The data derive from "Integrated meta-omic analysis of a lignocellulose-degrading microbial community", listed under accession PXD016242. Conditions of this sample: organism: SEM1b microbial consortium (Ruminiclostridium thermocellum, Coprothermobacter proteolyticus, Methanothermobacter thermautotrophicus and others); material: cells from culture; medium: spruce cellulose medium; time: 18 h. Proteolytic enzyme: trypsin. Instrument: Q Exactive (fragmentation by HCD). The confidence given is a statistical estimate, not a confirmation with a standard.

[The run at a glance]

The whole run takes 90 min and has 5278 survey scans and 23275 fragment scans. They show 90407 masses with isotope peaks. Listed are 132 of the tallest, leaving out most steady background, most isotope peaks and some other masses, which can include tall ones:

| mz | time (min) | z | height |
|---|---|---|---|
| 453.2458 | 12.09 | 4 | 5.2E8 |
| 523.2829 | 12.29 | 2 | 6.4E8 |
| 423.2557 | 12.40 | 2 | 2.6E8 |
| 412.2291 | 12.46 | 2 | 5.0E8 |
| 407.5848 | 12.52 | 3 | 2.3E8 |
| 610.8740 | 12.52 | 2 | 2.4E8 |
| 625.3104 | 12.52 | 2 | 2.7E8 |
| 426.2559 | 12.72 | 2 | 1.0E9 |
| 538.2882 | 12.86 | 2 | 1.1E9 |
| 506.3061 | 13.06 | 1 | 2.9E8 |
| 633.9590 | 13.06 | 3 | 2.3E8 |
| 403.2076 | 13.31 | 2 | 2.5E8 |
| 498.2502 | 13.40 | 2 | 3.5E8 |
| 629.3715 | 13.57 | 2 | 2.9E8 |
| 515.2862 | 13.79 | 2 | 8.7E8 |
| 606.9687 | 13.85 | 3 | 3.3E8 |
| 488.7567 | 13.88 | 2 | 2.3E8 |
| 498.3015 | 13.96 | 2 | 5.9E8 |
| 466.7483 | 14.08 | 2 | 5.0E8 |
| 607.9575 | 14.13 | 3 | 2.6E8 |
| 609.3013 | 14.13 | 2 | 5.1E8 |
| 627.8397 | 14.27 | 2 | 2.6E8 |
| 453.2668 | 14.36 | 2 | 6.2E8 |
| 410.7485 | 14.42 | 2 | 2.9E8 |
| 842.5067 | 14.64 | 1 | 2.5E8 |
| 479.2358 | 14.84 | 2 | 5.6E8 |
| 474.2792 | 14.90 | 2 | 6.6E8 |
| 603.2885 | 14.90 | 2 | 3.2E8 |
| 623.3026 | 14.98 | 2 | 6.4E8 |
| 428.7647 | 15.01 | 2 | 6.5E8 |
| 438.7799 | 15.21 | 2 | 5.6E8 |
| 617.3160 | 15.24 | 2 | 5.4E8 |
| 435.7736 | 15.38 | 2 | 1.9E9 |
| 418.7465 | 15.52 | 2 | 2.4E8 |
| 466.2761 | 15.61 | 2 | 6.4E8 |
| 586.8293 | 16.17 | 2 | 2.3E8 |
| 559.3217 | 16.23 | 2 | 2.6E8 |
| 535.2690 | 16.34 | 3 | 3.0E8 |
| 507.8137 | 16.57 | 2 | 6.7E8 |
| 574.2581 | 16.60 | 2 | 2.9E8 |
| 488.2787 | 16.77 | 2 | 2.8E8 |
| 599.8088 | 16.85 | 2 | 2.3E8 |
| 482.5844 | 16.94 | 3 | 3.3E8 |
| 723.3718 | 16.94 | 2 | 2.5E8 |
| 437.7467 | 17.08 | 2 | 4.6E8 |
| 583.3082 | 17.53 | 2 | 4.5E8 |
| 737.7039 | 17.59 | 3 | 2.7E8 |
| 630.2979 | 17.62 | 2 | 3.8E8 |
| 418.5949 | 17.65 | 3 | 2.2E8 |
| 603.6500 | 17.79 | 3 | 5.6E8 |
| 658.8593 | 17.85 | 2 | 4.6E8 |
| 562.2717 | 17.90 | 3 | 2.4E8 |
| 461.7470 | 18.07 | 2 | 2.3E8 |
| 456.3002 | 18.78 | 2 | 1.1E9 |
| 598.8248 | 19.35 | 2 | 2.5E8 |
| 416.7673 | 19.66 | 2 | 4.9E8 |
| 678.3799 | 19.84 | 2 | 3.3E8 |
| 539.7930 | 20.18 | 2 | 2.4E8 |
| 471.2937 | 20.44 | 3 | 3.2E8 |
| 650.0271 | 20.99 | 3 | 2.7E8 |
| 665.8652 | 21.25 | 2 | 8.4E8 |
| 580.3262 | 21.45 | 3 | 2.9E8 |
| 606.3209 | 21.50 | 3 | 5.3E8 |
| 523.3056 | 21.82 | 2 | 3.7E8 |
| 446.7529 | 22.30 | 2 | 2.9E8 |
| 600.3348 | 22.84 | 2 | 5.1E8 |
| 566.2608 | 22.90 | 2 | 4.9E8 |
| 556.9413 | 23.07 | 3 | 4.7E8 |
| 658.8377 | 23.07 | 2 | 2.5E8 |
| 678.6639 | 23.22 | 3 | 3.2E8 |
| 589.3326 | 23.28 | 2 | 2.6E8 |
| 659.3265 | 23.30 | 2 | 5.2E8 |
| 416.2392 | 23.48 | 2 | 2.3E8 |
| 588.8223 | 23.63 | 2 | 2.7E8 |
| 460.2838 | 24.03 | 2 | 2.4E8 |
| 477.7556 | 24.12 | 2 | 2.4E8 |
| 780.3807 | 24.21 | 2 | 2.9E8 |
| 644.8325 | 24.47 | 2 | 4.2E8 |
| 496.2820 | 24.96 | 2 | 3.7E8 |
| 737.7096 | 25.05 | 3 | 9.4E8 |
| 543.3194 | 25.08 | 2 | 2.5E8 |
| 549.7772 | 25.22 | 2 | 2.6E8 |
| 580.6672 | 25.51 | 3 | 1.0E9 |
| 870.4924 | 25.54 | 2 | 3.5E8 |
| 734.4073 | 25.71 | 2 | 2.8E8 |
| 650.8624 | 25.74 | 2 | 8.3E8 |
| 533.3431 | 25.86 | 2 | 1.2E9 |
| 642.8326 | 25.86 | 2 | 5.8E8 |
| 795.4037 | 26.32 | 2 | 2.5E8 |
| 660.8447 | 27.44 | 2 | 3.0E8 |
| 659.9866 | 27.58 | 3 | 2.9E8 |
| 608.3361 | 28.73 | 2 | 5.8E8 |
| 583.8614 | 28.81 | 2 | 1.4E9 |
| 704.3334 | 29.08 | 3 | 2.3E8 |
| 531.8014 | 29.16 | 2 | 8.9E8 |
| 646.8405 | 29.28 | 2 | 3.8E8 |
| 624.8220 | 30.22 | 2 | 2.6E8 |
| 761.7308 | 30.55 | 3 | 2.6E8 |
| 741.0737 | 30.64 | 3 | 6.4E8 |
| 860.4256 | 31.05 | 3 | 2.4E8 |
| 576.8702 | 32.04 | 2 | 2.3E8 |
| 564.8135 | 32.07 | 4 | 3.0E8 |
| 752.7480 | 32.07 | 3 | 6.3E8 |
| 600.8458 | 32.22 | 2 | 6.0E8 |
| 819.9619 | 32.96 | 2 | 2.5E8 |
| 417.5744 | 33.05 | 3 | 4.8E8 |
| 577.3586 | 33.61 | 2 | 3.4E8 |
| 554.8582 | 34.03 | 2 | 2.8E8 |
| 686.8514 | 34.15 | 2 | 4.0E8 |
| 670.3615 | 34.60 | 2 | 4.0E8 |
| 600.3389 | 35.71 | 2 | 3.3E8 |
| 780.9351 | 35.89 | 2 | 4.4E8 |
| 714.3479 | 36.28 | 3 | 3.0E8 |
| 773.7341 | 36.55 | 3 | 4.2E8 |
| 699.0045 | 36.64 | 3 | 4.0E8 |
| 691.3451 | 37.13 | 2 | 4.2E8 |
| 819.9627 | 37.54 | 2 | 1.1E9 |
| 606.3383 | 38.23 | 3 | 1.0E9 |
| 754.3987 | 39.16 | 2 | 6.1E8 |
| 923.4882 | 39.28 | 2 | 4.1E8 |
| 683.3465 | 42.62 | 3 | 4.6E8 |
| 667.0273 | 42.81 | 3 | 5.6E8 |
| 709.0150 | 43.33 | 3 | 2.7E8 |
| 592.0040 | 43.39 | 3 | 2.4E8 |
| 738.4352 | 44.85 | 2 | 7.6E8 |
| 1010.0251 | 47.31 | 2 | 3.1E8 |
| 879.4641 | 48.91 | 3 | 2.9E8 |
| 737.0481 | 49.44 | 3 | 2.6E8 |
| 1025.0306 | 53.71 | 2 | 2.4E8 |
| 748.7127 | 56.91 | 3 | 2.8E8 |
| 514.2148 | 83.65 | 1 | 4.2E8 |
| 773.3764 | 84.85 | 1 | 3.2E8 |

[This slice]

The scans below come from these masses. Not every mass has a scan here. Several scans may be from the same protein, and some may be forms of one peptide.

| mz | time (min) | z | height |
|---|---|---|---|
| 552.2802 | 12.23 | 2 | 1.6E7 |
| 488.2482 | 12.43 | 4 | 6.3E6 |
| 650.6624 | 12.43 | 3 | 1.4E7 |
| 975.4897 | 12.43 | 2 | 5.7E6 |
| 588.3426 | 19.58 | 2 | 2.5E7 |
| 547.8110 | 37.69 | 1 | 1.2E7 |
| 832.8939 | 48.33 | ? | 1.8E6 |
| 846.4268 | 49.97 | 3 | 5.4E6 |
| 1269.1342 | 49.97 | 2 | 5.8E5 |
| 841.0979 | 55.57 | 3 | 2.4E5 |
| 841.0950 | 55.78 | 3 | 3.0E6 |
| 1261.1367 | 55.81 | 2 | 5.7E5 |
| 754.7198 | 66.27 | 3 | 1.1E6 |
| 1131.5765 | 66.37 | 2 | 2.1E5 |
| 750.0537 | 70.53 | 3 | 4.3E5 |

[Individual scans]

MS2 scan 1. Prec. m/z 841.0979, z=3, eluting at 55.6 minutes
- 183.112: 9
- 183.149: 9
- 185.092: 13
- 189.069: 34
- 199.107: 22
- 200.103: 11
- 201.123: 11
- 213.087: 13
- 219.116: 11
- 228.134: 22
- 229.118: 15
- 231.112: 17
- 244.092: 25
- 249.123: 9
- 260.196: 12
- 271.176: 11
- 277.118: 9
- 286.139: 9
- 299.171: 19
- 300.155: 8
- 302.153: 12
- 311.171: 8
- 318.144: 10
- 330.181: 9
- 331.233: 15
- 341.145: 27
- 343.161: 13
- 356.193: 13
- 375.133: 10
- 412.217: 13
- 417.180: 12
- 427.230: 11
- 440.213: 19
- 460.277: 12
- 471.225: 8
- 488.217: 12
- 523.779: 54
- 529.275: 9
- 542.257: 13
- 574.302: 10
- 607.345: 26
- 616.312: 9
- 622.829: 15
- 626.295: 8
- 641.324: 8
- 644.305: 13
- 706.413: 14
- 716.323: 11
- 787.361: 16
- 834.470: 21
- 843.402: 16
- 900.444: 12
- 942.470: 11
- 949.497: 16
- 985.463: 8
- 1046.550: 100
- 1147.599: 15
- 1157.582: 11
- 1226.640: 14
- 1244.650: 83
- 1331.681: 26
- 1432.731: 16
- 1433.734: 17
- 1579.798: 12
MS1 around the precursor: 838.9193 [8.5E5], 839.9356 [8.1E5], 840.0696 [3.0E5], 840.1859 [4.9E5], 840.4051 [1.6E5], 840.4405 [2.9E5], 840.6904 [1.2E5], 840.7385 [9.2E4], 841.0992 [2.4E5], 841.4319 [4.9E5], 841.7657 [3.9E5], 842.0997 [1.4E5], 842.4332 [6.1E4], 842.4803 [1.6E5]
Peaks accounted for:
185.092 int SP
189.069 b2
199.107 int PT
200.103 int AGA
201.123 int LD-CO
213.087 int PD
228.134 int QV
229.118 int LD
231.112 int FT-H2O
244.092 int DQ
249.123 int FT
260.196 y2
277.118 int FE
286.139 int TSP
299.171 int AGVA
300.155 int LDA
302.153 b3
331.233 y3
341.145 int PDQ
343.161 int DQV
417.180 b4
440.213 int PDQV
460.277 y4
488.217 b5
523.779 y9^2
574.302 y10^2
607.345 y5
616.312 a7
622.829 y11^2
626.295 b7-H2O
644.305 b7
706.413 y6
716.323 int PDQVFE
834.470 y7
843.402 b10
942.470 b11
949.497 y8
1046.550 y9
1147.599 y10
1226.640 y11-H2O
1244.650 y11
1331.681 y12
1432.731 y13
1433.734 y13 iso1
1579.798 y14
Suggested sequence: GMLDAGVAGAVFTSPTPDQVFEAIK
Confidence: 90%
Protein: phosphoenolpyruvate--glycerone phosphotransferase (dhaK, F4LVR8, Tepidanaerobacter acetatoxydans)

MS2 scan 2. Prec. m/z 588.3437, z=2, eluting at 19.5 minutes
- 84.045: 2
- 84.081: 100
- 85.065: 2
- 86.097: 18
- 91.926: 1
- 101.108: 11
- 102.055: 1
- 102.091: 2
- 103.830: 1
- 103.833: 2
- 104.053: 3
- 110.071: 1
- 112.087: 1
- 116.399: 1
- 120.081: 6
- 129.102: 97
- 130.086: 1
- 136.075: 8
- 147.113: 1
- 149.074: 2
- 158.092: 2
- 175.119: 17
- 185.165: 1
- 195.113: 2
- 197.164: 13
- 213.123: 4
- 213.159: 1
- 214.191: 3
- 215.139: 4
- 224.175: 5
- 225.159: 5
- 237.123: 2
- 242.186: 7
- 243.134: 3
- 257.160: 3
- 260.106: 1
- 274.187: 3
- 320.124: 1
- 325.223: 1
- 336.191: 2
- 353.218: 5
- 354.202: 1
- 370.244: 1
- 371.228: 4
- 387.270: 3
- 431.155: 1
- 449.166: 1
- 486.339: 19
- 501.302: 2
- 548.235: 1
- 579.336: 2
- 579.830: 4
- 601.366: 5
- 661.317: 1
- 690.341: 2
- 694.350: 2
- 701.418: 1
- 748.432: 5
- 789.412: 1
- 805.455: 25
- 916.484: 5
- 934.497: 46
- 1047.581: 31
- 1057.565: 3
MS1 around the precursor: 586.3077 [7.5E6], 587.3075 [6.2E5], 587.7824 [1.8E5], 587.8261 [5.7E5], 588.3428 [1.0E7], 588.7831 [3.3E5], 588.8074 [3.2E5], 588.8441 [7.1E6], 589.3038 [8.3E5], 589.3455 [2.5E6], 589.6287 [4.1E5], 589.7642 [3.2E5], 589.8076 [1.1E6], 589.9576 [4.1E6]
Peaks accounted for: nothing assigned
Suggested sequence: not identified

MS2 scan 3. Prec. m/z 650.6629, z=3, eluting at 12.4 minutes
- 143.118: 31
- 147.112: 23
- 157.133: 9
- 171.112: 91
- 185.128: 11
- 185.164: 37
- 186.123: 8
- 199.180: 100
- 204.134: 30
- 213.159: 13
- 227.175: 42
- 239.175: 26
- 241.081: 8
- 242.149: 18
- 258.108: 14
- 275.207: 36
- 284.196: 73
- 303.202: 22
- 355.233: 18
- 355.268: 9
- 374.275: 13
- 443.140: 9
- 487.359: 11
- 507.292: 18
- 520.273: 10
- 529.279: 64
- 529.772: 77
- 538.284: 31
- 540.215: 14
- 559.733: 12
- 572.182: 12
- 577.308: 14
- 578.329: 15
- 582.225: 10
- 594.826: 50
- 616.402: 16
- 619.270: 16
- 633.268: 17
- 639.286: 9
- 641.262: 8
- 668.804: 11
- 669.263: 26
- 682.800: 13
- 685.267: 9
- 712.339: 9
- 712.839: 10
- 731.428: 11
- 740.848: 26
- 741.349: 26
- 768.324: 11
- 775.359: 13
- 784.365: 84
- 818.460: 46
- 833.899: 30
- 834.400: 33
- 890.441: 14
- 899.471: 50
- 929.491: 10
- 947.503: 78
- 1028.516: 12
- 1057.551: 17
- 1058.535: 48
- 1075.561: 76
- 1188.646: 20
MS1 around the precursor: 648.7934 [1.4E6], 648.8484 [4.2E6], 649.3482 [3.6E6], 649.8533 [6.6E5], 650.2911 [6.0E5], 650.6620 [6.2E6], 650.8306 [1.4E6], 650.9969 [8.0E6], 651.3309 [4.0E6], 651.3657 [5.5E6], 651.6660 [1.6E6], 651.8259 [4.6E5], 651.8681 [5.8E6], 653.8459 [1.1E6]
Peaks accounted for:
143.118 a2
147.112 y1
171.112 b2
186.123 y2-H2O
204.134 y2
284.196 b3
303.202 y3
507.292 y5
578.329 y6
712.339 y15^2
712.839 y15^2 iso1
740.848 y16^2
741.349 y16^2 iso1
775.359 y17-H2O^2
784.365 y17^2
833.899 y18^2
834.400 y18^2 iso1
890.441 y19^2
899.471 y9
1028.516 y10
Suggested sequence: VALVSGGGSGHEPSHAGFVGK
Confidence: 99%
Protein: phosphoenolpyruvate--glycerone phosphotransferase (dhaK, F4LVR8, Tepidanaerobacter acetatoxydans)

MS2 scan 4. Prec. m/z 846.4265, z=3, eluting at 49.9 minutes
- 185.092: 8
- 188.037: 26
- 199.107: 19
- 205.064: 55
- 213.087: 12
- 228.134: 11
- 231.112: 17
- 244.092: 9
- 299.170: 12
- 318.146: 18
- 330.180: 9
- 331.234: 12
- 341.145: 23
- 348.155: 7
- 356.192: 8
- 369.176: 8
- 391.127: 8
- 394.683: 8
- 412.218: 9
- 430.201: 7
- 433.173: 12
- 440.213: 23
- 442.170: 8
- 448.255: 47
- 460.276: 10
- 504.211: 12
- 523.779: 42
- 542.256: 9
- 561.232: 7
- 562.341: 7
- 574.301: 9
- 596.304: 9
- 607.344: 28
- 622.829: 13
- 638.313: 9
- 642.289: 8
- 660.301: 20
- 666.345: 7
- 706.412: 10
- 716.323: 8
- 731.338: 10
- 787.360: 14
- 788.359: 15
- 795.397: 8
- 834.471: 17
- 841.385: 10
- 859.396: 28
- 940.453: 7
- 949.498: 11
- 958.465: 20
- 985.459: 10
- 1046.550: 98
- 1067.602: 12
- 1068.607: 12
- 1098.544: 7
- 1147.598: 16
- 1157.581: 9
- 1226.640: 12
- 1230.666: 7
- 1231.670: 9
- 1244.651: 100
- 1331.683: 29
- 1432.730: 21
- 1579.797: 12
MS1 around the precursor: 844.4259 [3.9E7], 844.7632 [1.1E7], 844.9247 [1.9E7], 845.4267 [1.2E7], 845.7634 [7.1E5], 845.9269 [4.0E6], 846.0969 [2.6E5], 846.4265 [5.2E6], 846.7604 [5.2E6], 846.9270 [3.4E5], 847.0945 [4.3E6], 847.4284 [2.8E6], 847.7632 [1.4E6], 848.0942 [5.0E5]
Against scan 1, this peptide measures about 15.99 Da heavier. Shared peaks include scan 1's y9^2, y10, y10^2, y11, y11^2, y12, y13 and y14. Shifted by that mass: scan 1's b3 to 318.146, b4 to 433.173, b5 to 504.211, b7 to 660.301, b10 to 859.396.
Peaks accounted for:
185.092 int SP
199.107 int PT
205.064 b2
213.087 int PD
228.134 int QV
244.092 int DQ
299.170 int AGVA
318.146 b3
331.234 y3
341.145 int PDQ
348.155 int FEA
369.176 b4-CH4SO
433.173 b4
440.213 b5-CH4SO
460.276 y4
504.211 b5
523.779 y9^2
561.232 b6
574.301 y10^2
596.304 b7-CH4SO
607.344 y5
622.829 y11^2
638.313 int PTPDQV
642.289 b7-H2O
660.301 b7
666.345 y12^2
706.412 y6
716.323 int PDQVFE
731.338 b8
788.359 b9
795.397 b10-CH4SO
834.471 y7
841.385 b10-H2O
859.396 b10
940.453 b11-H2O
949.498 y8
958.465 b11
1046.550 y9
1147.598 y10
1226.640 y11-H2O
1244.651 y11
1331.683 y12
1432.730 y13
1579.797 y14
Suggested sequence: GM[+15.9949]LDAGVAGAVFTSPTPDQVFEAIK
Confidence: 99%
Protein: phosphoenolpyruvate--glycerone phosphotransferase (dhaK, F4LVR8, Tepidanaerobacter acetatoxydans)

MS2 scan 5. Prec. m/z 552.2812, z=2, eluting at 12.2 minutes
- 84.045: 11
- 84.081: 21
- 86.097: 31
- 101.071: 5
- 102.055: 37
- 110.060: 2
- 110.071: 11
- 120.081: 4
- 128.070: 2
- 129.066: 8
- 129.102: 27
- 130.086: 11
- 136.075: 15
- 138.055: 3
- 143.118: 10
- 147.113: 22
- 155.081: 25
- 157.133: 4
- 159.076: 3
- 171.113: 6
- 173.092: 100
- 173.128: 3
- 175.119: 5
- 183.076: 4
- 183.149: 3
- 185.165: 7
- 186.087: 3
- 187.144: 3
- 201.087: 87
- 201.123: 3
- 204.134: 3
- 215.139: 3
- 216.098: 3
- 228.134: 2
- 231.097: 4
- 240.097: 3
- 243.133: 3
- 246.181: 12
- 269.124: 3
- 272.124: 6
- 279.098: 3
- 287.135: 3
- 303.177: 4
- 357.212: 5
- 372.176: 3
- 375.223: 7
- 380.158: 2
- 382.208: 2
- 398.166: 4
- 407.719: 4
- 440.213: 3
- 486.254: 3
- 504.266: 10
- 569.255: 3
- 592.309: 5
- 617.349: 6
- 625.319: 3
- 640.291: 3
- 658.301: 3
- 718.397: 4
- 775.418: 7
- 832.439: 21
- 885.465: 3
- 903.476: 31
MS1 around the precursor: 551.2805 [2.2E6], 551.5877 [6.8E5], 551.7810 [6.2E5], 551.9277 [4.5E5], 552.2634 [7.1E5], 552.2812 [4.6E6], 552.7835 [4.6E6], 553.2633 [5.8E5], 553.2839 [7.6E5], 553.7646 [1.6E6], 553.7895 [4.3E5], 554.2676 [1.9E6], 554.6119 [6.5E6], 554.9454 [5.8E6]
Peaks accounted for: nothing assigned
Suggested sequence: no peptide assigned

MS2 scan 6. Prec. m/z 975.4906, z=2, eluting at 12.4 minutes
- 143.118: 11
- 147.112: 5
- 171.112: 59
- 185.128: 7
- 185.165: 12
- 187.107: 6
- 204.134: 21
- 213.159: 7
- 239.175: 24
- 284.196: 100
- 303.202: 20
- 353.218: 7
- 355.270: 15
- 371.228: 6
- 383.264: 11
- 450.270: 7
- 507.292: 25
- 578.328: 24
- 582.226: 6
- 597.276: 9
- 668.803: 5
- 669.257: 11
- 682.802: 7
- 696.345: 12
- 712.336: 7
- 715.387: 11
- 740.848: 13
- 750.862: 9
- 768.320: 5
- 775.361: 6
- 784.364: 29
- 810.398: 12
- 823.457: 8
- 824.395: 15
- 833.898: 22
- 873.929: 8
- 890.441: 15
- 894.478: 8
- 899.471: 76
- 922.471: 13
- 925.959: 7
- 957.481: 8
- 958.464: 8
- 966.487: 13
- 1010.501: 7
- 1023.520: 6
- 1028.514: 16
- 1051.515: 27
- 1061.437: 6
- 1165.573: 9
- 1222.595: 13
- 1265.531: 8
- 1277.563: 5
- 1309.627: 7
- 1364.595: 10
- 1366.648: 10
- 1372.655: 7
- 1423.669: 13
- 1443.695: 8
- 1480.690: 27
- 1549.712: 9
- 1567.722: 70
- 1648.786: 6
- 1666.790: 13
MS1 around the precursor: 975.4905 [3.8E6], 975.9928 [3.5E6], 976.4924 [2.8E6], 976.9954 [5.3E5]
Same neutral mass as scan 3, at another charge and at about the same time. Shared peaks include scan 3's y6, y9, y10, y15^2, y16^2, y17^2, y18^2 and y19^2.
Peaks accounted for:
143.118 a2
147.112 y1
171.112 b2
185.128 int AL
185.165 int LV-CO
187.107 y2-NH3
204.134 y2
213.159 int LV
284.196 b3
303.202 y3
355.270 a4
371.228 int ALVS
383.264 b4
450.270 y4
507.292 y5
578.328 y6
597.276 int PSHAGF
712.336 y15^2
715.387 y7
740.848 y16^2
750.862 b17^2
775.361 y17-H2O^2
784.364 y17^2
824.395 b18^2
833.898 y18^2
873.929 b19^2
890.441 y19^2
894.478 a11
899.471 y9
922.471 b11
925.959 y20^2
966.487 prec-H2O^2
1010.501 y10-H2O
1023.520 a12
1028.514 y10
1051.515 b12
1165.573 y11
1222.595 y12
1309.627 y13
1366.648 y14
1372.655 b15
1423.669 y15
1443.695 b16
1480.690 y16
1549.712 y17-H2O
1567.722 y17
1648.786 y18-H2O
1666.790 y18
Suggested sequence: VALVSGGGSGHEPSHAGFVGK
Confidence: 99%
Protein: phosphoenolpyruvate--glycerone phosphotransferase (dhaK, F4LVR8, Tepidanaerobacter acetatoxydans)

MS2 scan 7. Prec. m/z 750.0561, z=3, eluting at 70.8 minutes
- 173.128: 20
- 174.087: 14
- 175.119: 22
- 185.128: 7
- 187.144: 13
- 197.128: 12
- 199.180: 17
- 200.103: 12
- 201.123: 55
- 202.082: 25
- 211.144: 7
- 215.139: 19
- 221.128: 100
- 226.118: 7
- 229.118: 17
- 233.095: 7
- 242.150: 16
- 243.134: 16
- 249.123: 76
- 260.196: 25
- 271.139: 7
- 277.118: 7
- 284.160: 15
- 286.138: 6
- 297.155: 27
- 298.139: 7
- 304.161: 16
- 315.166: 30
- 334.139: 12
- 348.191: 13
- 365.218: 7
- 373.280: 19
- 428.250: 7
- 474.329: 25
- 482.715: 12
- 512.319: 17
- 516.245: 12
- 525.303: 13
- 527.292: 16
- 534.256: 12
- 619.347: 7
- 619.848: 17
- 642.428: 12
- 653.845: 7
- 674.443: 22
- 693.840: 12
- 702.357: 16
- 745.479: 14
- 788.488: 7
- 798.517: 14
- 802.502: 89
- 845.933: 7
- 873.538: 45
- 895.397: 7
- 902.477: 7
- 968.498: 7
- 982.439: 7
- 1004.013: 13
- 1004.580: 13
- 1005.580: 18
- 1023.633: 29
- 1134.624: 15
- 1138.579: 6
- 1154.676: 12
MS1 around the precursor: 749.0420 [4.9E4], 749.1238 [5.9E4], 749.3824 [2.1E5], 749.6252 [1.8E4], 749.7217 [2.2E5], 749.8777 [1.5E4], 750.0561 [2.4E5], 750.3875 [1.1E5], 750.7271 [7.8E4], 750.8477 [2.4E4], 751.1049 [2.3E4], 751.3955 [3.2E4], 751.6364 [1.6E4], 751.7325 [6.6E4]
Peaks accounted for:
173.128 int SI-CO
187.144 y3^2
197.128 int IT-H2O
200.103 int AGA
201.123 int SI
215.139 int IT
221.128 a2
233.095 int MT
243.134 int IE
249.123 b2
260.196 y2
277.118 int EF
286.138 int VGE
334.139 int GEF
348.191 b3
373.280 y3
474.329 y4
516.245 b5-H2O
534.256 b5
674.443 y6
745.479 y7
802.502 y8
873.538 y9
895.397 b8-H2O
982.439 b9-H2O
1004.580 y10
1005.580 y10 iso1
Suggested sequence: TFVGEFMTSIEMAGASITLLK via the M+2 peak
Confidence: 99%
Protein: phosphoenolpyruvate--glycerone phosphotransferase (dhaK, F4LVR8, Tepidanaerobacter acetatoxydans)

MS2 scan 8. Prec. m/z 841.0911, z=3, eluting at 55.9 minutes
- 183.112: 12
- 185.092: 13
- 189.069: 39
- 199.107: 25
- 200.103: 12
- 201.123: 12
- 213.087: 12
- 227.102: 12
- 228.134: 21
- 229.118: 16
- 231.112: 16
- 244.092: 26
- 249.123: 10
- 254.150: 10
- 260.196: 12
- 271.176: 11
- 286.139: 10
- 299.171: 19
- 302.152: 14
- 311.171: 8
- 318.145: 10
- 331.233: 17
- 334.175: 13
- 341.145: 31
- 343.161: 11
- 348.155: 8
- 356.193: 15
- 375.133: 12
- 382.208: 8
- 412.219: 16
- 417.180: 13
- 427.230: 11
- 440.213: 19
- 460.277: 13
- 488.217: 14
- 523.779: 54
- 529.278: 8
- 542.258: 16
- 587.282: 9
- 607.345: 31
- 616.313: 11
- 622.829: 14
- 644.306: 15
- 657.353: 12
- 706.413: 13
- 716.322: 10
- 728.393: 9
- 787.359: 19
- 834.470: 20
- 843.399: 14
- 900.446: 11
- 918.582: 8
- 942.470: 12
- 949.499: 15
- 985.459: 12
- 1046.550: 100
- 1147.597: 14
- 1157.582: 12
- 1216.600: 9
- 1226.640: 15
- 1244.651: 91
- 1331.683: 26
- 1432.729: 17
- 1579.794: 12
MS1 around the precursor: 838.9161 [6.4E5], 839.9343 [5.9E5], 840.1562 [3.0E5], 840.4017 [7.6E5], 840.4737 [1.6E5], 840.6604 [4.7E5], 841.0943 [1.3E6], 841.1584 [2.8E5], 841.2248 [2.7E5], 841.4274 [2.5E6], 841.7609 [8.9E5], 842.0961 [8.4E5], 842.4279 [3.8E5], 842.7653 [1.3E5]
Same precursor as scan 1 and at about the same time. The peaks in common include scan 1's y9, y9^2, y10, y11, y11^2, y12, y13 and y14.
Peaks accounted for:
185.092 int SP
189.069 b2
199.107 int PT
200.103 int AGA
201.123 int LD-CO
213.087 int PD
228.134 int QV
229.118 int LD
231.112 int FT-H2O
244.092 int DQ
249.123 int FT
260.196 y2
286.139 int TSP
299.171 int AGVA
302.152 b3
331.233 y3
341.145 int PDQ
343.161 int DQV
348.155 int FEA
417.180 b4
440.213 int PDQV
460.277 y4
488.217 b5
523.779 y9^2
587.282 int PDQVF
607.345 y5
616.313 a7
622.829 y11^2
644.306 b7
706.413 y6
716.322 int PDQVFE
834.470 y7
843.399 b10
942.470 b11
949.499 y8
1046.550 y9
1147.597 y10
1226.640 y11-H2O
1244.651 y11
1331.683 y12
1432.729 y13
1579.794 y14
Suggested sequence: GMLDAGVAGAVFTSPTPDQVFEAIK
Confidence: 99%
Protein: phosphoenolpyruvate--glycerone phosphotransferase (dhaK, F4LVR8, Tepidanaerobacter acetatoxydans)

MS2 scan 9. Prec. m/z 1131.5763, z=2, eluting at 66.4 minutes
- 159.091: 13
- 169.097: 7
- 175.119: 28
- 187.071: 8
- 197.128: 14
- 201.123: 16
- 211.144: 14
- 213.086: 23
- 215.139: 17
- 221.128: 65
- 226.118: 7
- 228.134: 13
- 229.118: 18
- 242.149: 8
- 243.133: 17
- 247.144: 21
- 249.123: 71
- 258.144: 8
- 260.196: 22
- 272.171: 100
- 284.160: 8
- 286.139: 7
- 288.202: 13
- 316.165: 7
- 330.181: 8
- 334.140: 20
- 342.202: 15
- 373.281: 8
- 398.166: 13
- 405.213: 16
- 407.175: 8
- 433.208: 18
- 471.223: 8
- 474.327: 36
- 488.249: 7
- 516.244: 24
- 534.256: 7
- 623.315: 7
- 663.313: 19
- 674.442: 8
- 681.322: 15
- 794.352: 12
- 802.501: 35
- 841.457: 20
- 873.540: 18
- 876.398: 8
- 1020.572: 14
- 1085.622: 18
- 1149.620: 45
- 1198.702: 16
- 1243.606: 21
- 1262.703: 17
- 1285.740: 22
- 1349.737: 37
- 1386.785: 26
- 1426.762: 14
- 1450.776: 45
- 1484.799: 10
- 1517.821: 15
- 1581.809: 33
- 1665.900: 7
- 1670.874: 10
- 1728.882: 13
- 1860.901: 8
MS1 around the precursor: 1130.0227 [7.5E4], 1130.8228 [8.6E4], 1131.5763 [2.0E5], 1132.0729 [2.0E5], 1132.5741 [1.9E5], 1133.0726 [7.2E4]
Peaks accounted for:
187.071 int GE
197.128 int IT-H2O
201.123 int SI
215.139 int IT
221.128 a2
243.133 int IE
247.144 int FV
249.123 b2
260.196 y2
286.139 int VGE
330.181 b3-H2O
334.140 int GEF
373.281 y3
405.213 b4
433.208 int FVGE
474.327 y4
516.244 b5-H2O
534.256 b5
663.313 b6-H2O
674.442 y6
681.322 b6
794.352 b7-H2O
802.501 y8
873.540 y9
1020.572 y10
1085.622 y11-CH4SO
1149.620 y11
1198.702 y12-CH4SO
1262.703 y12
1285.740 y13-CH4SO
1349.737 y13
1386.785 y14-CH4SO
1450.776 y14
1517.821 y15-CH4SO
1581.809 y15
1728.882 y16
Suggested sequence: TFVGEFMTSIEM[+15.9949]AGASITLLK
Confidence: 99%
Protein: phosphoenolpyruvate--glycerone phosphotransferase (dhaK, F4LVR8, Tepidanaerobacter acetatoxydans)

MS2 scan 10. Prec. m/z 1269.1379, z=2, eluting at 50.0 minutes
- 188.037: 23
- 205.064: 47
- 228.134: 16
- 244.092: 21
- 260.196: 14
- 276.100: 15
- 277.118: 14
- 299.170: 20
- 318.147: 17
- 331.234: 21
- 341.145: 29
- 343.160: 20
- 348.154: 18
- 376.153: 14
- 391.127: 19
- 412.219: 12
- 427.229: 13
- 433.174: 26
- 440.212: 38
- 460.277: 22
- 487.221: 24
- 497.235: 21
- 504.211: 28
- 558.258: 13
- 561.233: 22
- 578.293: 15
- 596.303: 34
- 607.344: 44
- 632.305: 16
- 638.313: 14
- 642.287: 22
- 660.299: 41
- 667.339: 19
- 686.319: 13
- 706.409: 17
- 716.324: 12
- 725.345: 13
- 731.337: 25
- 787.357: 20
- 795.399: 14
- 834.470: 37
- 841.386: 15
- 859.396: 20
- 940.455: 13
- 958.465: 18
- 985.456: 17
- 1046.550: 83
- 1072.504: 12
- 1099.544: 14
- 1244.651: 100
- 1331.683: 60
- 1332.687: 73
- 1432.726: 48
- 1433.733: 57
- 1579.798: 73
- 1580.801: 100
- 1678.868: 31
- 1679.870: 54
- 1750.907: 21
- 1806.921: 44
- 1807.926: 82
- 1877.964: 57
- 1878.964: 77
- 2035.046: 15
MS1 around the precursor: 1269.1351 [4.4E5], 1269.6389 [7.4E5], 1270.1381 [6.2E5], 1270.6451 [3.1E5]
The same neutral mass as scan 4, at another charge and at about the same time. Shared peaks include scan 4's y5, y6, y7, y9, y11, y12, y13 and y14.
Peaks accounted for:
205.064 b2
228.134 int QV
244.092 int DQ
260.196 y2
277.118 int FE
299.170 int AGVA
318.147 b3
331.234 y3
341.145 int PDQ
343.160 int DQV
348.154 int FEA
376.153 int M[+15.9949]LD
433.174 b4
440.212 b5-CH4SO
460.277 y4
497.235 b6-CH4SO
504.211 b5
561.233 b6
596.303 b7-CH4SO
607.344 y5
632.305 a7
638.313 int PTPDQV
642.287 b7-H2O
660.299 b7
667.339 b8-CH4SO
706.409 y6
716.324 int PDQVFE
731.337 b8
795.399 b10-CH4SO
834.470 y7
841.386 b10-H2O
859.396 b10
940.455 b11-H2O
958.465 b11
1046.550 y9
1244.651 y11
1331.683 y12
1332.687 y12 iso1
1432.726 y13
1433.733 y13 iso1
1579.798 y14
1580.801 y14 iso1
1678.868 y15
1679.870 y15 iso1
1806.921 y17
1807.926 y17 iso1
1877.964 y18
1878.964 y18 iso1
Suggested sequence: GM[+15.9949]LDAGVAGAVFTSPTPDQVFEAIK
Confidence: 99%
Protein: phosphoenolpyruvate--glycerone phosphotransferase (dhaK, F4LVR8, Tepidanaerobacter acetatoxydans)

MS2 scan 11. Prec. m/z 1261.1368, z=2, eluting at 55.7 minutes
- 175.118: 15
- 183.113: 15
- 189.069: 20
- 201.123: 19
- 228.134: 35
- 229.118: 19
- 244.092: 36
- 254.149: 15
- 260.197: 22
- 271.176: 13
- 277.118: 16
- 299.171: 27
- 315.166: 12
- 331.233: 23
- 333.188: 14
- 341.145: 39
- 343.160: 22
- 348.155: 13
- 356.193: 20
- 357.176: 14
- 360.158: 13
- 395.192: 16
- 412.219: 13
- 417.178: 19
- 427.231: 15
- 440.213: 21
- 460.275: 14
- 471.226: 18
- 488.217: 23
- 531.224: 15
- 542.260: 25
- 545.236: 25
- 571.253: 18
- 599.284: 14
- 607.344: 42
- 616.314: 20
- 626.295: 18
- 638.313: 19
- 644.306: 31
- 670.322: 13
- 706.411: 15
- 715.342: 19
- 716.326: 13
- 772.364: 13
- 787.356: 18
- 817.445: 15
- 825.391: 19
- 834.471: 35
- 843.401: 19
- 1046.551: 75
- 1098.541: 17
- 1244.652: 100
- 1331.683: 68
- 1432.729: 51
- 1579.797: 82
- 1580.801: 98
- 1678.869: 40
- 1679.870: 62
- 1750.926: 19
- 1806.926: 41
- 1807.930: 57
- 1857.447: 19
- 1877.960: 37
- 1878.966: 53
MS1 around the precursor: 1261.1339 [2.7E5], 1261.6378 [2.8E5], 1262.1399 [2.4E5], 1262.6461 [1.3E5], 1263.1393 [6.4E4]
The same neutral mass as scan 8, at another charge and at about the same time. The peaks in common include scan 8's y5, y6, y7, y9, y11, y12, y13 and y14.
Peaks accounted for:
189.069 b2
201.123 int LD-CO
228.134 int QV
229.118 int LD
244.092 int DQ
260.197 y2
277.118 int FE
299.171 int AGVA
331.233 y3
341.145 int PDQ
343.160 int DQV
348.155 int FEA
357.176 int LDAG
360.158 int MLD
417.178 b4
440.213 int PDQV
460.275 y4
488.217 b5
545.236 b6
607.344 y5
616.314 a7
626.295 b7-H2O
638.313 int PTPDQV
644.306 b7
706.411 y6
715.342 b8
716.326 int PDQVFE
772.364 b9
817.445 y7-NH3
825.391 b10-H2O
834.471 y7
843.401 b10
1046.551 y9
1244.652 y11
1331.683 y12
1432.729 y13
1579.797 y14
1580.801 y14 iso1
1678.869 y15
1679.870 y15 iso1
1806.926 y17
1807.930 y17 iso1
1877.960 y18
1878.966 y18 iso1
Suggested sequence: GMLDAGVAGAVFTSPTPDQVFEAIK
Confidence: 99%
Protein: phosphoenolpyruvate--glycerone phosphotransferase (dhaK, F4LVR8, Tepidanaerobacter acetatoxydans)

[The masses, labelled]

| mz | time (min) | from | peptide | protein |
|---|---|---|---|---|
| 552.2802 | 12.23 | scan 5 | unknown | - |
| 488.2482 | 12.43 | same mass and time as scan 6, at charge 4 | VALVSGGGSGHEPSHAGFVGK | dhaK |
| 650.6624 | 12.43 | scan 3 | VALVSGGGSGHEPSHAGFVGK | dhaK |
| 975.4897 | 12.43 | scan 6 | VALVSGGGSGHEPSHAGFVGK | dhaK |
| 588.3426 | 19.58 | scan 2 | unknown | - |
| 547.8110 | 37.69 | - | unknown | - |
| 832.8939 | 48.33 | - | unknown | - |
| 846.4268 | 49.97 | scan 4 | GM[+15.9949]LDAGVAGAVFTSPTPDQVFEAIK | dhaK |
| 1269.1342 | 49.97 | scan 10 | GM[+15.9949]LDAGVAGAVFTSPTPDQVFEAIK | dhaK |
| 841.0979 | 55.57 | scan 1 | GMLDAGVAGAVFTSPTPDQVFEAIK | dhaK |
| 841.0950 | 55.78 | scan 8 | GMLDAGVAGAVFTSPTPDQVFEAIK | dhaK |
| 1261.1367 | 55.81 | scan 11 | GMLDAGVAGAVFTSPTPDQVFEAIK | dhaK |
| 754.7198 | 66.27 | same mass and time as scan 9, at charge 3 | TFVGEFMTSIEM[+15.9949]AGASITLLK | dhaK |
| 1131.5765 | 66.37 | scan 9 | TFVGEFMTSIEM[+15.9949]AGASITLLK | dhaK |
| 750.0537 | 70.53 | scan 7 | TFVGEFMTSIEMAGASITLLK via the M+2 peak | dhaK |

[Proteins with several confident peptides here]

- Scans 1, 3, 4, 6, 7, 8, 9, 10 and 11: 3 peptides of phosphoenolpyruvate--glycerone phosphotransferase (dhaK, F4LVR8, Tepidanaerobacter acetatoxydans). These scans cover residues 47-92 and 291-311 of its 332 residues.